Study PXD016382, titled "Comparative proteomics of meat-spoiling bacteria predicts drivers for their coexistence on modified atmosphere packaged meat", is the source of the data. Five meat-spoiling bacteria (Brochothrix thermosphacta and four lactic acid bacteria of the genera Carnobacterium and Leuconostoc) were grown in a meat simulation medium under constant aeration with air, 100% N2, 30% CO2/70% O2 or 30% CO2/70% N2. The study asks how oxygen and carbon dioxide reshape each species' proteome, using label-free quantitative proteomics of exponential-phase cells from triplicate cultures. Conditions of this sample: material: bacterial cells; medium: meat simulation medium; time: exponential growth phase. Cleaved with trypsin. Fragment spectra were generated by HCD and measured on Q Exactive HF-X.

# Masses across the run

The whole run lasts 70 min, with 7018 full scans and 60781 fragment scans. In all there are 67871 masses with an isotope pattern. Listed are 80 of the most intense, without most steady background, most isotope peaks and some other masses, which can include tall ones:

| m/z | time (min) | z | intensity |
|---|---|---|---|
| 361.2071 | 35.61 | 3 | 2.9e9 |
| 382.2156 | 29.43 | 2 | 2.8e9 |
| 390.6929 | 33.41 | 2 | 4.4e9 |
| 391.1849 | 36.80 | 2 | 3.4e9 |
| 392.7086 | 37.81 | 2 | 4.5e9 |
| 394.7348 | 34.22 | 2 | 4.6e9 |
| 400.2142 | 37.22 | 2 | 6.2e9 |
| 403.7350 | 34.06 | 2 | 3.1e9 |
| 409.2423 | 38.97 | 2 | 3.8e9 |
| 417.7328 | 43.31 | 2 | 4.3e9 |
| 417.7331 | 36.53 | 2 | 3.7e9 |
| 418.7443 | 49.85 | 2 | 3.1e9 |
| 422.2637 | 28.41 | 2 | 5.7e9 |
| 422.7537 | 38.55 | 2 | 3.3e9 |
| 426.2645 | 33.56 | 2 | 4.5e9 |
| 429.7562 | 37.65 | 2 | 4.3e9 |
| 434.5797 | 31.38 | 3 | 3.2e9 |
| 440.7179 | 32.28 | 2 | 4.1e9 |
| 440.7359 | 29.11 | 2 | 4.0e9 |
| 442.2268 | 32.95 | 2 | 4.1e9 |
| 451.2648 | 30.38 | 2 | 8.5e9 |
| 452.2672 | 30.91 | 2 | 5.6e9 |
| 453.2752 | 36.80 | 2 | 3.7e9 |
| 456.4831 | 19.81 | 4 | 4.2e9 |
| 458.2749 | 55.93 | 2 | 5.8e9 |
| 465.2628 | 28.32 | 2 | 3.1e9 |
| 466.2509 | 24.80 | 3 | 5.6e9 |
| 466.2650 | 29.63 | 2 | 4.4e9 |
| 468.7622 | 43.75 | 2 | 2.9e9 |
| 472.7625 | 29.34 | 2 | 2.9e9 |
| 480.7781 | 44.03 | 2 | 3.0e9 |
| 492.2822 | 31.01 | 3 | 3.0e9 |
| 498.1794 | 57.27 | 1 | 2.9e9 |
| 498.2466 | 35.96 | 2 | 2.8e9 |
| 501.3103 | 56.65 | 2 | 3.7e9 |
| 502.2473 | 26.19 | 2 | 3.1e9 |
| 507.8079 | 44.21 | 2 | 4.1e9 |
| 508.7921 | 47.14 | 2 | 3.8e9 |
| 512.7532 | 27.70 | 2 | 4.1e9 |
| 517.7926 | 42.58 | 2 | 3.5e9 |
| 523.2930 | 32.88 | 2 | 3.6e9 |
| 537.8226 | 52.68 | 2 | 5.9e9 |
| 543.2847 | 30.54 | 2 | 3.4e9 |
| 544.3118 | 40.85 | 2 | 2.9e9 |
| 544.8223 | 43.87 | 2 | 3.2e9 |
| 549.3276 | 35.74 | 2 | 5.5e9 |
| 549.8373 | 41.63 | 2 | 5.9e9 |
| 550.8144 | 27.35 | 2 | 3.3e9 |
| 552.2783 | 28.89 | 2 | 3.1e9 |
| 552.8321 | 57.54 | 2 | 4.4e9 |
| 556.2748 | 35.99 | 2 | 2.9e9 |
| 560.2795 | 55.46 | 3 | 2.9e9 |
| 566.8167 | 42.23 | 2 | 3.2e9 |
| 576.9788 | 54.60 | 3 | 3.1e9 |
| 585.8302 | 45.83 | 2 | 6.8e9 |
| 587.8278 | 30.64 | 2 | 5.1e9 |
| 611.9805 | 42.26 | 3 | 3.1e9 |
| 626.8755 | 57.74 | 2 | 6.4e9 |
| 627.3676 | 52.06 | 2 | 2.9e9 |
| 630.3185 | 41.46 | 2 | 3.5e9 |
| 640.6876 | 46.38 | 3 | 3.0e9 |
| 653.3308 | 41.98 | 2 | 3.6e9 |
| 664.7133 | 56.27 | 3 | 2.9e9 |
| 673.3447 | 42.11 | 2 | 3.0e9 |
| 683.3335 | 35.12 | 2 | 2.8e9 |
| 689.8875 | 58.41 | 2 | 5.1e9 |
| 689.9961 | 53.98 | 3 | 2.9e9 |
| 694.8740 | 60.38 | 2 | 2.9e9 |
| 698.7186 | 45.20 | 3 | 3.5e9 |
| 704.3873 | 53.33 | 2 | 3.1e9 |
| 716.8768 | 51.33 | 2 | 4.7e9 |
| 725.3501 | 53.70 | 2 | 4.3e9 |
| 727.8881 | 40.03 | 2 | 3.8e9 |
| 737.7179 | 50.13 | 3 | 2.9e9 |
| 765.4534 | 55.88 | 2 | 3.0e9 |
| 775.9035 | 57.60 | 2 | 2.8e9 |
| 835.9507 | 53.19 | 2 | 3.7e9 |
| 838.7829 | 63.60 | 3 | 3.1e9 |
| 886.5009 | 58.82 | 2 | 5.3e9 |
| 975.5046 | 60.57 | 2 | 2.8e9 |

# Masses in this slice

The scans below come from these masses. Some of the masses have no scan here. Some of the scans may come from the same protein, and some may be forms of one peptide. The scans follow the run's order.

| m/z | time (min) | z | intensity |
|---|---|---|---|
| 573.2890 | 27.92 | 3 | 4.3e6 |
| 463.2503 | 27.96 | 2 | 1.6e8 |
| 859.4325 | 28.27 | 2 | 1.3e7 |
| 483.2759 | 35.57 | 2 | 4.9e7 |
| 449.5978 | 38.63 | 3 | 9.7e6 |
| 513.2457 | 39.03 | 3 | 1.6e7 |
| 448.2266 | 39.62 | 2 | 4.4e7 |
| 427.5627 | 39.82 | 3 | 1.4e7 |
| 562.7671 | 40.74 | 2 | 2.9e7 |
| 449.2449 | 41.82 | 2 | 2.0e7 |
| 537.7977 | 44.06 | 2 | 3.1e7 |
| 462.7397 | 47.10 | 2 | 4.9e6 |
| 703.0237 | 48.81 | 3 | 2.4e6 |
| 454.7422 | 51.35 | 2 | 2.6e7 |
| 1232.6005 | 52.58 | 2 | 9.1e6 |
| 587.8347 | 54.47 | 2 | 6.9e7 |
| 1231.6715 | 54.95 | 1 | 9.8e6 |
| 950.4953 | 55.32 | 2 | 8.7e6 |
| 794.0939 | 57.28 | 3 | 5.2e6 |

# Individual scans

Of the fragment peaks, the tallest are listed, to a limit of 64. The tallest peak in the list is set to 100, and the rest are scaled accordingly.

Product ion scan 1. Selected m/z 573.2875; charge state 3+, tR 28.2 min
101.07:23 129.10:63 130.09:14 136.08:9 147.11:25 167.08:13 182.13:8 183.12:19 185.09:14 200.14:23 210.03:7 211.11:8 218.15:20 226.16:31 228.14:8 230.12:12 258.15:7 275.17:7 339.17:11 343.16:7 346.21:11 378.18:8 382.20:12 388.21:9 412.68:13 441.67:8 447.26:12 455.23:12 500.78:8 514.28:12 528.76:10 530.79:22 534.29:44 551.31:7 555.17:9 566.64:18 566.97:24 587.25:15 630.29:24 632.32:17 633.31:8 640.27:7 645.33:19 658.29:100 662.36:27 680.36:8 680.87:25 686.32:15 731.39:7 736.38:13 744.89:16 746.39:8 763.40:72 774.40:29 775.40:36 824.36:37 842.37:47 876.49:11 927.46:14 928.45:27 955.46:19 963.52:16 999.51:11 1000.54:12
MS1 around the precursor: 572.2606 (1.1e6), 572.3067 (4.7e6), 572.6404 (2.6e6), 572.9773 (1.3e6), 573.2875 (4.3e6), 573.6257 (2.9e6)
Peptide call: ERDEGAPSITQSTAQK (prob. 90%)
From: Bifunctional glycosyltransferase family 2 protein/CDP-glycerol:glycerophosphate glycerophosphotransferase (KII88_09650, A0AB35G1R0)
Fragment matches: [(101.07, "imm(Q)"), (129.10, "y1-H2O"), (130.09, "y1-NH3"), (147.11, "y1"), (167.08, "PS-H2O internal"), (185.09, "PS internal"), (230.12, "TQ internal"), (258.15, "y2-NH3"), (275.17, "y2"), (346.21, "y3"), (378.18, "b7^2"), (382.20, "y7^2"), (412.68, "b8-H2O^2"), (447.26, "y4"), (528.76, "b10^2"), (530.79, "y10^2"), (534.29, "y5"), (587.25, "b5"), (630.29, "a6"), (640.27, "b6-H2O"), (645.33, "y6-NH3"), (658.29, "b6"), (662.36, "y6"), (763.40, "y7"), (824.36, "b8-H2O"), (842.37, "b8"), (876.49, "y8"), (927.46, "a9"), (955.46, "b9"), (963.52, "y9")]

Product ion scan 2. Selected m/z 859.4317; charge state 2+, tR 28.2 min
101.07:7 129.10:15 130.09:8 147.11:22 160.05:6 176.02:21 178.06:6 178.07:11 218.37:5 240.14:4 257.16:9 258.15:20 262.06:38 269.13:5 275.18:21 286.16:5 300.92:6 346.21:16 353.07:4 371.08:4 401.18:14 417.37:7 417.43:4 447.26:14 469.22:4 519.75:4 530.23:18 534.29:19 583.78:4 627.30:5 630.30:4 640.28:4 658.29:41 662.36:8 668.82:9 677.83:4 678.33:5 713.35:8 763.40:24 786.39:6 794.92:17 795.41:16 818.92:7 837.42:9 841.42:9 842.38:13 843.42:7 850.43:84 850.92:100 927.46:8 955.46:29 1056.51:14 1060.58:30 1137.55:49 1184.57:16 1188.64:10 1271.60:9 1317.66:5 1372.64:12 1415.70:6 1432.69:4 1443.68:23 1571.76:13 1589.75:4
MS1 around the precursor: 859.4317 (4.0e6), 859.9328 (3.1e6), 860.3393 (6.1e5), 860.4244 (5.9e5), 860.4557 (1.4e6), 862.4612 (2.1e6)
The same neutral mass as scan 1, in a different charge state and at about the same time. Shared peaks include that scan's b9, y1, y2, y3, y4, y5, y6 and y7.
Peptide call: ERDEGAPSITQSTAQK (prob. 98%)
From: Bifunctional glycosyltransferase family 2 protein/CDP-glycerol:glycerophosphate glycerophosphotransferase (KII88_09650, A0AB35G1R0)
Fragment matches: [(101.07, "imm(Q)"), (129.10, "y1-H2O"), (130.09, "y1-NH3"), (147.11, "y1"), (257.16, "y2-H2O"), (258.15, "y2-NH3"), (269.13, "b2-NH3"), (275.18, "y2"), (286.16, "b2"), (346.21, "y3"), (401.18, "b3"), (447.26, "y4"), (469.22, "b9-H2O^2"), (519.75, "b10-H2O^2"), (530.23, "b4"), (534.29, "y5"), (583.78, "b11-H2O^2"), (627.30, "b12-H2O^2"), (630.30, "a6"), (640.28, "b6-H2O"), (658.29, "b6"), (662.36, "y6"), (677.83, "b13-H2O^2"), (678.33, "b13-H2O^2+i"), (713.35, "b14-H2O^2"), (763.40, "y7"), (786.39, "y15-NH3^2"), (794.92, "y15^2"), (842.38, "b8"), (850.43, "parent-H2O^2"), (850.92, "parent-NH3^2"), (927.46, "a9"), (955.46, "b9"), (1056.51, "b10"), (1060.58, "y10"), (1184.57, "b11"), (1188.64, "y12"), (1271.60, "b12"), (1372.64, "b13"), (1415.70, "a14"), (1432.69, "y14"), (1443.68, "b14"), (1571.76, "b15")]

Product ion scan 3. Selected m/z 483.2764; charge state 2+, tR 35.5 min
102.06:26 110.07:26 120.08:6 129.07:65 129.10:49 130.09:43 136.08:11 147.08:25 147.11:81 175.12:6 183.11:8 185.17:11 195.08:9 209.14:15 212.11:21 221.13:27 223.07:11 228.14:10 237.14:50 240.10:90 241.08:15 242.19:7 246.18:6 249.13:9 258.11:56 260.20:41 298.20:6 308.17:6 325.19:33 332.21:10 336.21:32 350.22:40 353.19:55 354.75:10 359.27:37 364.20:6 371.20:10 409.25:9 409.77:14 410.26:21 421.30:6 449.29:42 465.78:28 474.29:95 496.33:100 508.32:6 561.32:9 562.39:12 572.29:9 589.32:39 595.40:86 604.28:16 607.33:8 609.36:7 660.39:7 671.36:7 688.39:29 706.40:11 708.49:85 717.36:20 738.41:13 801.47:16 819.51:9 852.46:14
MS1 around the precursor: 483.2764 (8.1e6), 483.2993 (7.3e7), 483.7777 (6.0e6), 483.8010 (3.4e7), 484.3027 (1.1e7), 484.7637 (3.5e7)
Peptide call: LNETVYVK (prob. 90%)
From: Bifunctional glycosyltransferase family 2 protein/CDP-glycerol:glycerophosphate glycerophosphotransferase (KII88_09650, A0AB35G1R0)
Fragment matches: [(102.06, "imm(E)"), (129.10, "y1-H2O"), (130.09, "y1-NH3"), (136.08, "imm(Y)"), (147.11, "y1"), (228.14, "b2"), (246.18, "y2"), (409.25, "y3"), (508.32, "y4"), (609.36, "y5"), (738.41, "y6"), (852.46, "y7")]

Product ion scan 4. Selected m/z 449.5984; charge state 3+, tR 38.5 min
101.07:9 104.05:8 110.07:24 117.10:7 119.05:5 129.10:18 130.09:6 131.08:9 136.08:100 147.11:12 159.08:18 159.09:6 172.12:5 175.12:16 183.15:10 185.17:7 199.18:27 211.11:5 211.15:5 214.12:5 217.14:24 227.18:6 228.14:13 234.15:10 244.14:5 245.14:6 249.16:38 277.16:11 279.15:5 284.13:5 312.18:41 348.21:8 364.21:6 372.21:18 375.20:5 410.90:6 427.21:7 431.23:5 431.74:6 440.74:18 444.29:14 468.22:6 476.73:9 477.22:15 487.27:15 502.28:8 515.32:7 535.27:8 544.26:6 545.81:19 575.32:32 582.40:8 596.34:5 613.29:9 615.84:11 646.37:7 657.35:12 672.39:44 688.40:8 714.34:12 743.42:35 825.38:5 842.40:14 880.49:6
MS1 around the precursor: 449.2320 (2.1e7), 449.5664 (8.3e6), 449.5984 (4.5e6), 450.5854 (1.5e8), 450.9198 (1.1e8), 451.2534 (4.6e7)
Peptide call: no reliable match

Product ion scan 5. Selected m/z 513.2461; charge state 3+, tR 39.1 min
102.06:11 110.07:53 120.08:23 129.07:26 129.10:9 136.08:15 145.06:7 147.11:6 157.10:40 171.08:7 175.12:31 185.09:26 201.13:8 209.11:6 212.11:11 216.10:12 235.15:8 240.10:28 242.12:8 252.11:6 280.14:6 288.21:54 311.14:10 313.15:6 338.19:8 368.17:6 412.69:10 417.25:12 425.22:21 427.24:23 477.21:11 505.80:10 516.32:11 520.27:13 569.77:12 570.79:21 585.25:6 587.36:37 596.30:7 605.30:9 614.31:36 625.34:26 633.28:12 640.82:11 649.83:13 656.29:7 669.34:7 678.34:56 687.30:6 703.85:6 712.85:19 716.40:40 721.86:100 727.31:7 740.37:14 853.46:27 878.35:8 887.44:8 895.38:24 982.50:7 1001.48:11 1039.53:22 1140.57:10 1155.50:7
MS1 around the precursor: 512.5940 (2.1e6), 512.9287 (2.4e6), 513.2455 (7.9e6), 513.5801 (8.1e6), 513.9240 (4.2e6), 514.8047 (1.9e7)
Peptide call: EQAAHNFDISSYR (prob. 99%)
From: Bifunctional glycosyltransferase family 2 protein/CDP-glycerol:glycerophosphate glycerophosphotransferase (KII88_09650, A0AB35G1R0)
Fragment matches: [(102.06, "a1"), (110.07, "imm(H)"), (120.08, "imm(F)"), (136.08, "imm(Y)"), (175.12, "y1"), (240.10, "b2-H2O"), (280.14, "AAH internal"), (311.14, "b3-H2O"), (338.19, "y2"), (425.22, "y3"), (569.77, "y9^2"), (605.30, "y10^2"), (625.34, "y5"), (633.28, "b6-H2O"), (640.82, "y11^2"), (740.37, "y6"), (887.44, "y7"), (895.38, "b8-H2O"), (1001.48, "y8")]

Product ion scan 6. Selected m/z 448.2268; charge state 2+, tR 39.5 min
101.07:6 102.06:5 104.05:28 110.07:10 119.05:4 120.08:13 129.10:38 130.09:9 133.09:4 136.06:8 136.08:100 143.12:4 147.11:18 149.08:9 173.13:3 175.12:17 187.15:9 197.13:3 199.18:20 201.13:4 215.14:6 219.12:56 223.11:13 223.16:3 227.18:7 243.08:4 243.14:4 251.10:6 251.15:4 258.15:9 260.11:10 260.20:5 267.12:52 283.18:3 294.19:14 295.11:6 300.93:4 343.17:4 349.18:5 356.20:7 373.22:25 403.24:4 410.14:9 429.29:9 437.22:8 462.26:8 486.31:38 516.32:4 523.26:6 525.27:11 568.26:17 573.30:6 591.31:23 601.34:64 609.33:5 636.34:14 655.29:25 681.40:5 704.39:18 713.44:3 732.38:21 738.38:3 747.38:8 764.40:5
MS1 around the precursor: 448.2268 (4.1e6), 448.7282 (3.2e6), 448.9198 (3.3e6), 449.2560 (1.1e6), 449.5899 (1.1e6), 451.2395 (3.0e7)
Peptide call: YMDLPTR (prob. 99%)
From: Bifunctional glycosyltransferase family 2 protein/CDP-glycerol:glycerophosphate glycerophosphotransferase (KII88_09650, A0AB35G1R0)
Fragment matches: [(104.05, "imm(M)"), (136.08, "imm(Y)"), (175.12, "y1"), (267.12, "a2"), (295.11, "b2"), (356.20, "y3-NH3"), (373.22, "y3"), (410.14, "b3"), (486.31, "y4"), (601.34, "y5"), (732.38, "y6")]

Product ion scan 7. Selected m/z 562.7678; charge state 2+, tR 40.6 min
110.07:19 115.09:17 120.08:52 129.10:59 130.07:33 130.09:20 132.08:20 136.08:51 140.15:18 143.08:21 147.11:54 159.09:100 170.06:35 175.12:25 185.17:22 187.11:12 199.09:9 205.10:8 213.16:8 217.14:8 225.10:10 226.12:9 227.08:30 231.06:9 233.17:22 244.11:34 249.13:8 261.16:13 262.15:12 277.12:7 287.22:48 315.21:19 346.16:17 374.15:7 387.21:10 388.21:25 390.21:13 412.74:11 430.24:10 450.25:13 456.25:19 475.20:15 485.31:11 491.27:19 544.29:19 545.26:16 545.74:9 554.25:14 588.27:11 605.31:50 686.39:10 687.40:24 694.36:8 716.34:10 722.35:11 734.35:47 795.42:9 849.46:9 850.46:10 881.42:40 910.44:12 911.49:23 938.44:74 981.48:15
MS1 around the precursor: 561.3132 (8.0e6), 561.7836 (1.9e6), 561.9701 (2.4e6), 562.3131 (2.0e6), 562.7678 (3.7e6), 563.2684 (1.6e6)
Peptide call: WGFENTQSR (prob. 99%)
From: Bifunctional glycosyltransferase family 2 protein/CDP-glycerol:glycerophosphate glycerophosphotransferase (KII88_09650, A0AB35G1R0)
Fragment matches: [(120.08, "imm(F)"), (159.09, "imm(W)"), (175.12, "y1"), (244.11, "b2"), (262.15, "y2"), (390.21, "y3"), (554.25, "parent-NH3^2"), (588.27, "y5-NH3"), (605.31, "y5"), (716.34, "y6-H2O"), (734.35, "y6"), (881.42, "y7"), (938.44, "y8")]

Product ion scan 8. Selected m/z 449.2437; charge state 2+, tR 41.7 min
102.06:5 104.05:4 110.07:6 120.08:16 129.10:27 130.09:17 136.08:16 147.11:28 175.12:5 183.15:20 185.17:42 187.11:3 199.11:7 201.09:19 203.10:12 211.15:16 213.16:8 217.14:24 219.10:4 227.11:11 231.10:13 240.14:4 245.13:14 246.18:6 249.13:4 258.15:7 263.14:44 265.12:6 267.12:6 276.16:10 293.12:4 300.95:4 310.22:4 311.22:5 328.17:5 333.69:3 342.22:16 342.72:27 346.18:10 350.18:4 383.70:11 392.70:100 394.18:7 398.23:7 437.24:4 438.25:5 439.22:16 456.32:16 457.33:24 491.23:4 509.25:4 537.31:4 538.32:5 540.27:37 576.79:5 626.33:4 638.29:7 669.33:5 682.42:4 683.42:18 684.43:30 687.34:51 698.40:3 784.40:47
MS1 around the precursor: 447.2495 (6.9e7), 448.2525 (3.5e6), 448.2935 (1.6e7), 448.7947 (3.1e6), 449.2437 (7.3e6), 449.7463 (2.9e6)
Peptide call: LPFTYEK (prob. 99%)
From: Bifunctional glycosyltransferase family 2 protein/CDP-glycerol:glycerophosphate glycerophosphotransferase (KII88_09650, A0AB35G1R0)
Fragment matches: [(102.06, "imm(E)"), (120.08, "imm(F)"), (129.10, "y1-H2O"), (130.09, "y1-NH3"), (136.08, "imm(Y)"), (147.11, "y1"), (183.15, "a2"), (211.15, "b2"), (217.14, "PF-CO internal"), (245.13, "PF internal"), (249.13, "FT internal"), (258.15, "y2-H2O"), (265.12, "TY internal"), (276.16, "y2"), (293.12, "YE internal"), (328.17, "PFT-H2O internal"), (346.18, "PFT internal"), (383.70, "y6-H2O^2"), (392.70, "y6^2"), (439.22, "y3"), (509.25, "PFTY internal"), (540.27, "y4"), (638.29, "PFTYE internal"), (669.33, "y5-H2O"), (687.34, "y5"), (784.40, "y6")]

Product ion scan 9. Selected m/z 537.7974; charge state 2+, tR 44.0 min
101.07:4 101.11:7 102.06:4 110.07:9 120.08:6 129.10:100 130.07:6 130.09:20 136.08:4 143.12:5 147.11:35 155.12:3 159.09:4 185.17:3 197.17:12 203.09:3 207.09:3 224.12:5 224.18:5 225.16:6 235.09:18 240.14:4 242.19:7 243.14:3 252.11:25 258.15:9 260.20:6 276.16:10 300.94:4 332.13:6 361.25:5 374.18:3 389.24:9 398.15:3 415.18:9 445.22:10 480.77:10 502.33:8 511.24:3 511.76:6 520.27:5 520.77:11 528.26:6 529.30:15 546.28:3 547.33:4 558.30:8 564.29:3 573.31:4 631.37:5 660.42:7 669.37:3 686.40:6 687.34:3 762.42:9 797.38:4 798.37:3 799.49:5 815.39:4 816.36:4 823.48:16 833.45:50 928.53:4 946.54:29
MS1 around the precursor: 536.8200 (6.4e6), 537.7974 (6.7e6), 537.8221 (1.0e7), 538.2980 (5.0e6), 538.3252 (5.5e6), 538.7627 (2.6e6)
Peptide call: NHYLWTIK (prob. 99%)
From: Bifunctional glycosyltransferase family 2 protein/CDP-glycerol:glycerophosphate glycerophosphotransferase (KII88_09650, A0AB35G1R0)
Fragment matches: [(101.11, "imm(K)"), (110.07, "imm(H)"), (129.10, "y1-H2O"), (130.09, "y1-NH3"), (136.08, "imm(Y)"), (147.11, "y1"), (159.09, "imm(W)"), (224.12, "a2"), (235.09, "b2-NH3"), (252.11, "b2"), (260.20, "y2"), (361.25, "y3"), (398.15, "b3-NH3"), (415.18, "b3"), (480.77, "y7^2"), (511.24, "b4-NH3"), (528.26, "b4"), (547.33, "y4"), (564.29, "YLWT internal"), (660.42, "y5"), (797.38, "b6-H2O"), (798.37, "b6-NH3"), (815.39, "b6"), (823.48, "y6")]
Likely also present: KLAMELLEK, charge 2, m/z 537.82; its peaks: b2 242.19, y2 276.16, y3 389.24, y4 502.33, y5 631.37, b6 686.40, y6 762.42, b7 799.49, y7 833.45, b8 928.53, y8 946.54

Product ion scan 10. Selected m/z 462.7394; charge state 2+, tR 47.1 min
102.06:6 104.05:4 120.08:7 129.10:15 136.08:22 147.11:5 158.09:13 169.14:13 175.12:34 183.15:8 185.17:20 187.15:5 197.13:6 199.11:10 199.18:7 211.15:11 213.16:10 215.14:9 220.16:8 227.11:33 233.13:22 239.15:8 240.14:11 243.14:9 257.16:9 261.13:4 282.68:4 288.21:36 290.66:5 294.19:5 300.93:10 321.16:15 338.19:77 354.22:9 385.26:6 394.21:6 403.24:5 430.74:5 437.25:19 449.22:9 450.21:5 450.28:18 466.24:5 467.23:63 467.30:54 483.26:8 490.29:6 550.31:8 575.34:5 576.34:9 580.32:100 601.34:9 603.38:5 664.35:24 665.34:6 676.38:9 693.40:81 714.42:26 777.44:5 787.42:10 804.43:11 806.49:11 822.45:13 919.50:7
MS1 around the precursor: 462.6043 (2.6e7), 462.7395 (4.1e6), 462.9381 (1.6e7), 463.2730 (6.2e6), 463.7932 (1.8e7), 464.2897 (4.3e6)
Peptide call: M[Oxidation]LNFDLR (prob. 99%)
From: Bifunctional glycosyltransferase family 2 protein/CDP-glycerol:glycerophosphate glycerophosphotransferase (KII88_09650, A0AB35G1R0)
Fragment matches: [(104.05, "imm(M)"), (120.08, "imm(F)"), (158.09, "y1-NH3"), (175.12, "y1"), (197.13, "b2-CH4SO"), (233.13, "a2"), (261.13, "b2"), (288.21, "y2"), (403.24, "y3"), (430.74, "parent-CH4SO^2"), (550.31, "y4"), (664.35, "y5"), (777.44, "y6")]

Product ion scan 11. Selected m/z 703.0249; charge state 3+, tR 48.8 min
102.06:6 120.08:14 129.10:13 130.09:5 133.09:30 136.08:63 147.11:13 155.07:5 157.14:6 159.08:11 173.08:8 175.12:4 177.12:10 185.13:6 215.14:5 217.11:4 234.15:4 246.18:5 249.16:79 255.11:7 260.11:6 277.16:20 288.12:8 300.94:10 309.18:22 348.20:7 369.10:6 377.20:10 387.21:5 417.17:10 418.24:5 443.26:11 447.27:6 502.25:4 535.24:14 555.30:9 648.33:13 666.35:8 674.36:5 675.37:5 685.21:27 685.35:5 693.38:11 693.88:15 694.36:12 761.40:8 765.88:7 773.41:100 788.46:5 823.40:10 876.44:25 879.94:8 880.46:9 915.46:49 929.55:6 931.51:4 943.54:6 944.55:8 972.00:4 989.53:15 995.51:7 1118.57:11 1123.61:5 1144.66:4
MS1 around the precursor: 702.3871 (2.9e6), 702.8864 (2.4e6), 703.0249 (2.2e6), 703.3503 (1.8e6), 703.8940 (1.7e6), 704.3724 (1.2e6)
Peptide call: YIALDDEYKDTIYEQVK as its M+1 isotope (prob. 99%)
From: Bifunctional glycosyltransferase family 2 protein/CDP-glycerol:glycerophosphate glycerophosphotransferase (KII88_09650, A0AB35G1R0)
Fragment matches: [(102.06, "imm(E)"), (129.10, "y1-H2O"), (130.09, "y1-NH3"), (136.08, "imm(Y)"), (147.11, "y1"), (246.18, "y2"), (249.16, "a2"), (277.16, "b2"), (348.20, "b3"), (666.35, "y5"), (765.88, "y12^2"), (823.40, "y13^2"), (879.94, "y14^2"), (915.46, "y15^2"), (972.00, "y16^2"), (995.51, "y8"), (1123.61, "y9")]

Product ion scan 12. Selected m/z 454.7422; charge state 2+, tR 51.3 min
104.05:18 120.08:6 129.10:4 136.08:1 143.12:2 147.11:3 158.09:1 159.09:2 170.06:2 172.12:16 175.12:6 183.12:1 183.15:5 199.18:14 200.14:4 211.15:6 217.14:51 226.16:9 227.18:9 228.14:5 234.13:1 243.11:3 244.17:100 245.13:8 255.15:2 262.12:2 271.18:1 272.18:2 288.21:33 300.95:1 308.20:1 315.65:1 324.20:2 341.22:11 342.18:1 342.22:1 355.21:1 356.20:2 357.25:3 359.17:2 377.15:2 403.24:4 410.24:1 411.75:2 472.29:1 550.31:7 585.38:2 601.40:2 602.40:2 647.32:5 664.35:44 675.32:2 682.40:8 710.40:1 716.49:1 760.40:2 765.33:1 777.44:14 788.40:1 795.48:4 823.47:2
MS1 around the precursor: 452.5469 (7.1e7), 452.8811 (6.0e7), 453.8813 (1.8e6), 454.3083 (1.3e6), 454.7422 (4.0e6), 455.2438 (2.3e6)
Against scan 10, this peptide measures about 15.99 Da lighter. Recurring here: that scan's y1, y2, y3, y4, y5 and y6. Moved by the same mass: scan 10's b2 to 245.13.
Peptide call: MLNFDLR (prob. 99%)
From: Bifunctional glycosyltransferase family 2 protein/CDP-glycerol:glycerophosphate glycerophosphotransferase (KII88_09650, A0AB35G1R0)
Fragment matches: [(104.05, "imm(M)"), (120.08, "imm(F)"), (158.09, "y1-NH3"), (175.12, "y1"), (200.14, "LN-CO internal"), (217.14, "a2"), (228.14, "LN internal"), (234.13, "NF-CO internal"), (245.13, "b2"), (262.12, "NF internal"), (271.18, "y2-NH3"), (288.21, "y2"), (377.15, "NFD internal"), (403.24, "y3"), (550.31, "y4"), (647.32, "y5-NH3"), (664.35, "y5"), (760.40, "y6-NH3"), (777.44, "y6")]

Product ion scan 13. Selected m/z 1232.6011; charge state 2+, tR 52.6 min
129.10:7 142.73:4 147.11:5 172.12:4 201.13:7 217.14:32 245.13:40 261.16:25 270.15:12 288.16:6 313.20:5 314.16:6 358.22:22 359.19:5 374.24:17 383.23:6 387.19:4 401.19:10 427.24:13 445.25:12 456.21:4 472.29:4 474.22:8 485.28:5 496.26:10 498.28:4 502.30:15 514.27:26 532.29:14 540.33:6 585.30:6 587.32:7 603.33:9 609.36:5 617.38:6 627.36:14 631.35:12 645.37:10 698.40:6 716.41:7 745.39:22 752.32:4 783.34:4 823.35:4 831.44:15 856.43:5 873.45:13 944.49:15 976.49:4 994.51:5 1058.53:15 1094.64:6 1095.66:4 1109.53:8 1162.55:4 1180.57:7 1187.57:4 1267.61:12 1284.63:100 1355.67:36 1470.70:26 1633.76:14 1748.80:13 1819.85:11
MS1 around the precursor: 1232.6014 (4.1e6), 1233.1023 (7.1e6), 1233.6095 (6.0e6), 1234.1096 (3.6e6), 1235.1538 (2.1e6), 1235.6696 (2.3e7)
Peptide call: MILSSLADYDAPENAQNEQLNK (prob. 99%)
From: Bifunctional glycosyltransferase family 2 protein/CDP-glycerol:glycerophosphate glycerophosphotransferase (KII88_09650, A0AB35G1R0)
Fragment matches: [(129.10, "y1-H2O"), (147.11, "y1"), (201.13, "LS internal"), (217.14, "a2"), (245.13, "b2"), (261.16, "y2"), (270.15, "LSS-H2O internal"), (288.16, "LSS internal"), (358.22, "b3"), (374.24, "y3"), (387.19, "SLAD internal"), (427.24, "b4-H2O"), (445.25, "b4"), (485.28, "y4-NH3"), (502.30, "y4"), (514.27, "b5-H2O"), (532.29, "b5"), (617.38, "a6"), (627.36, "b6-H2O"), (631.35, "y5"), (645.37, "b6"), (698.40, "b7-H2O"), (716.41, "b7"), (745.39, "y6"), (831.44, "b8"), (856.43, "y7-NH3"), (873.45, "y7"), (944.49, "y8"), (976.49, "b9-H2O"), (994.51, "b9"), (1058.53, "y9"), (1109.53, "b10"), (1162.55, "b11-H2O"), (1180.57, "b11"), (1187.57, "y10"), (1267.61, "y11-NH3"), (1284.63, "y11"), (1355.67, "y12"), (1470.70, "y13"), (1633.76, "y14"), (1748.80, "y15"), (1819.85, "y16")]

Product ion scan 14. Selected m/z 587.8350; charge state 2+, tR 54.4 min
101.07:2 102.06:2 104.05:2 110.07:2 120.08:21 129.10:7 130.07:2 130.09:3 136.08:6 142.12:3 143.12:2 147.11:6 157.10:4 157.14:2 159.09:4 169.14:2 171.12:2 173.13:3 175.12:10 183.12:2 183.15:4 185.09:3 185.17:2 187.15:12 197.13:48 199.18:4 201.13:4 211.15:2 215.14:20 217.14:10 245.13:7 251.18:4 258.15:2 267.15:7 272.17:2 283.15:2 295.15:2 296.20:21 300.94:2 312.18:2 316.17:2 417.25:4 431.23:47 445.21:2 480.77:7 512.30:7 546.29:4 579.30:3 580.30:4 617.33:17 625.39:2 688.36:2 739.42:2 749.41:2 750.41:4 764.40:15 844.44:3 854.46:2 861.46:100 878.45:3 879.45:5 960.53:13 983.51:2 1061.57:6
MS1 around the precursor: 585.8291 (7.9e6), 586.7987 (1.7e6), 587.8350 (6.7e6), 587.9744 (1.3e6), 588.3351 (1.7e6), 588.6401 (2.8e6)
Peptide call: ITVPFAELER (prob. 99%)
From: Bifunctional glycosyltransferase family 2 protein/CDP-glycerol:glycerophosphate glycerophosphotransferase (KII88_09650, A0AB35G1R0)
Fragment matches: [(102.06, "imm(E)"), (120.08, "imm(F)"), (173.13, "TV-CO internal"), (175.12, "y1"), (183.12, "TV-H2O internal"), (187.15, "a2"), (197.13, "b2-H2O"), (201.13, "TV internal"), (215.14, "b2"), (217.14, "PF-CO internal"), (245.13, "PF internal"), (296.20, "b3-H2O"), (316.17, "PFA internal"), (417.25, "y3"), (431.23, "y7^2"), (445.21, "PFAE internal"), (480.77, "y8^2"), (546.29, "y4"), (617.33, "y5"), (764.40, "y6"), (844.44, "y7-NH3"), (861.46, "y7"), (960.53, "y8"), (1061.57, "y9")]

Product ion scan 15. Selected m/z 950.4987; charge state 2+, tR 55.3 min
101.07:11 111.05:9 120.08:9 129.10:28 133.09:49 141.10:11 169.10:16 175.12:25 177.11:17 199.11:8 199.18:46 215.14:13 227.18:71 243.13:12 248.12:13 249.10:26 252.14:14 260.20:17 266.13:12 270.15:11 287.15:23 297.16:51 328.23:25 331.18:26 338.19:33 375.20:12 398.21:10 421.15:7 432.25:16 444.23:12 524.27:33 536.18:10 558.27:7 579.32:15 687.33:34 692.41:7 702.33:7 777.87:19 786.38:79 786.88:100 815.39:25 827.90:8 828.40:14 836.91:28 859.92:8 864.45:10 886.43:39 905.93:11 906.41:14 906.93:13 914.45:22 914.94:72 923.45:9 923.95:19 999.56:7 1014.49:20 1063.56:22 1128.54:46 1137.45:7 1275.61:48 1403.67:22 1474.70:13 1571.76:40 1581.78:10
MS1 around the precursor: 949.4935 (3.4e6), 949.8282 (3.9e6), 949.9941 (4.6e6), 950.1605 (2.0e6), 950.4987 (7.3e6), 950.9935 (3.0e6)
Peptide call: LLTPAQFNQAQYWYR as its M+1 isotope (prob. 99%)
From: Bifunctional glycosyltransferase family 2 protein/CDP-glycerol:glycerophosphate glycerophosphotransferase (KII88_09650, A0AB35G1R0)
Fragment matches: [(101.07, "imm(Q)"), (120.08, "imm(F)"), (141.10, "PA-CO internal"), (169.10, "PA internal"), (175.12, "y1"), (199.18, "a2"), (215.14, "LT internal"), (227.18, "b2"), (252.14, "TPA-H2O internal"), (270.15, "TPA internal"), (297.16, "PAQ internal"), (328.23, "b3"), (338.19, "y2"), (398.21, "TPAQ internal"), (444.23, "PAQF internal"), (524.27, "y3"), (558.27, "PAQFN internal"), (687.33, "y4"), (702.33, "y10^2"), (777.87, "y12-NH3^2"), (786.38, "y12^2"), (786.88, "y12^2+i"), (815.39, "y5"), (827.90, "y13-H2O^2"), (828.40, "y13-NH3^2"), (836.91, "y13^2"), (886.43, "y6"), (1014.49, "y7"), (1128.54, "y8"), (1275.61, "y9"), (1403.67, "y10"), (1474.70, "y11"), (1571.76, "y12")]

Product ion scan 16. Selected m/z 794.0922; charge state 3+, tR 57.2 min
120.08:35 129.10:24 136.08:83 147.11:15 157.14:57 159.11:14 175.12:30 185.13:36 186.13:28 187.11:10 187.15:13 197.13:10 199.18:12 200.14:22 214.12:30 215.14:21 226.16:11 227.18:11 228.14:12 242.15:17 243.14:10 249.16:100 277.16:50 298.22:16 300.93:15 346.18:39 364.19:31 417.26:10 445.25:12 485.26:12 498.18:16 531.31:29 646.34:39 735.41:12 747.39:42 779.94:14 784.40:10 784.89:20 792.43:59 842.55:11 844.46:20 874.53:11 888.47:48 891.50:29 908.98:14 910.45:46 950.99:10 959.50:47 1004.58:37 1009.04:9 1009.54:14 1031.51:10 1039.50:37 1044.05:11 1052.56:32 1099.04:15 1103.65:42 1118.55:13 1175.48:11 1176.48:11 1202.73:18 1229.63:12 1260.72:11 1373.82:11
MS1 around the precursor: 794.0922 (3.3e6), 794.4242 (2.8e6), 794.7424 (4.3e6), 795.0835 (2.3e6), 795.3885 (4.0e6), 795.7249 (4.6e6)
Peptide call: LYSVTEENNQVVLVGHLFYR (prob. 99%)
From: Bifunctional glycosyltransferase family 2 protein/CDP-glycerol:glycerophosphate glycerophosphotransferase (KII88_09650, A0AB35G1R0)
Fragment matches: [(120.08, "imm(F)"), (136.08, "imm(Y)"), (159.11, "SV-CO internal"), (175.12, "y1"), (187.11, "SV internal"), (200.14, "QV-CO internal"), (228.14, "QV internal"), (249.16, "a2"), (277.16, "b2"), (346.18, "b3-H2O"), (364.19, "b3"), (445.25, "b4-H2O"), (485.26, "y3"), (735.41, "y5"), (779.94, "y13^2"), (792.43, "y6"), (844.46, "y14^2"), (891.50, "y7"), (908.98, "y15^2"), (950.99, "y16-NH3^2"), (959.50, "y16^2"), (1004.58, "y8"), (1009.04, "y17^2"), (1009.54, "y17^2+i"), (1044.05, "y18-NH3^2"), (1052.56, "y18^2"), (1103.65, "y9"), (1202.73, "y10")]

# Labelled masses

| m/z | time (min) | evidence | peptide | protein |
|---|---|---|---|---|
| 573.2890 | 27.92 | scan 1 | ERDEGAPSITQSTAQK | Bifunctional glycosyltransferase family 2 protein/CDP-glycerol:glycerophosphate glycerophosphotransferase (A0AB35G1R0) |
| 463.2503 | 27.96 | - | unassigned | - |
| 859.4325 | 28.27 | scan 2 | ERDEGAPSITQSTAQK | Bifunctional glycosyltransferase family 2 protein/CDP-glycerol:glycerophosphate glycerophosphotransferase (A0AB35G1R0) |
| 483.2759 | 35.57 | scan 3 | LNETVYVK | Bifunctional glycosyltransferase family 2 protein/CDP-glycerol:glycerophosphate glycerophosphotransferase (A0AB35G1R0) |
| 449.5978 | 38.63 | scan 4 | unassigned | - |
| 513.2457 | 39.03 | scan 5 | EQAAHNFDISSYR | Bifunctional glycosyltransferase family 2 protein/CDP-glycerol:glycerophosphate glycerophosphotransferase (A0AB35G1R0) |
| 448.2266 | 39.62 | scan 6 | YMDLPTR | Bifunctional glycosyltransferase family 2 protein/CDP-glycerol:glycerophosphate glycerophosphotransferase (A0AB35G1R0) |
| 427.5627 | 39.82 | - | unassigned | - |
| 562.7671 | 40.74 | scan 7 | WGFENTQSR | Bifunctional glycosyltransferase family 2 protein/CDP-glycerol:glycerophosphate glycerophosphotransferase (A0AB35G1R0) |
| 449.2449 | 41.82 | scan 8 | LPFTYEK | Bifunctional glycosyltransferase family 2 protein/CDP-glycerol:glycerophosphate glycerophosphotransferase (A0AB35G1R0) |
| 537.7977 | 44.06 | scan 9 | NHYLWTIK | Bifunctional glycosyltransferase family 2 protein/CDP-glycerol:glycerophosphate glycerophosphotransferase (A0AB35G1R0) |
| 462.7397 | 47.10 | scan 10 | M[Oxidation]LNFDLR | Bifunctional glycosyltransferase family 2 protein/CDP-glycerol:glycerophosphate glycerophosphotransferase (A0AB35G1R0) |
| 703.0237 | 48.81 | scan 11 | YIALDDEYKDTIYEQVK as its M+1 isotope | Bifunctional glycosyltransferase family 2 protein/CDP-glycerol:glycerophosphate glycerophosphotransferase (A0AB35G1R0) |
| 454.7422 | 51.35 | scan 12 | MLNFDLR | Bifunctional glycosyltransferase family 2 protein/CDP-glycerol:glycerophosphate glycerophosphotransferase (A0AB35G1R0) |
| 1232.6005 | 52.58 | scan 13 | MILSSLADYDAPENAQNEQLNK | Bifunctional glycosyltransferase family 2 protein/CDP-glycerol:glycerophosphate glycerophosphotransferase (A0AB35G1R0) |
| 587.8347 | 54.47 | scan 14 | ITVPFAELER | Bifunctional glycosyltransferase family 2 protein/CDP-glycerol:glycerophosphate glycerophosphotransferase (A0AB35G1R0) |
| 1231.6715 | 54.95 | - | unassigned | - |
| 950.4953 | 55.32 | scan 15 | LLTPAQFNQAQYWYR as its M+1 isotope | Bifunctional glycosyltransferase family 2 protein/CDP-glycerol:glycerophosphate glycerophosphotransferase (A0AB35G1R0) |
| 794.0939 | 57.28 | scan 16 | LYSVTEENNQVVLVGHLFYR | Bifunctional glycosyltransferase family 2 protein/CDP-glycerol:glycerophosphate glycerophosphotransferase (A0AB35G1R0) |

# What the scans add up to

- Scans 1, 2, 3, 5, 6, 7, 8, 9, 10, 11, 12, 13, 14, 15 and 16: 13 peptides of Bifunctional glycosyltransferase family 2 protein/CDP-glycerol:glycerophosphate glycerophosphotransferase (KII88_09650, A0AB35G1R0). These scans cover residues 236-251, 263-315, 320-334, 396-422, 459-467, 469-499 and 563-570 of its 1184 residues.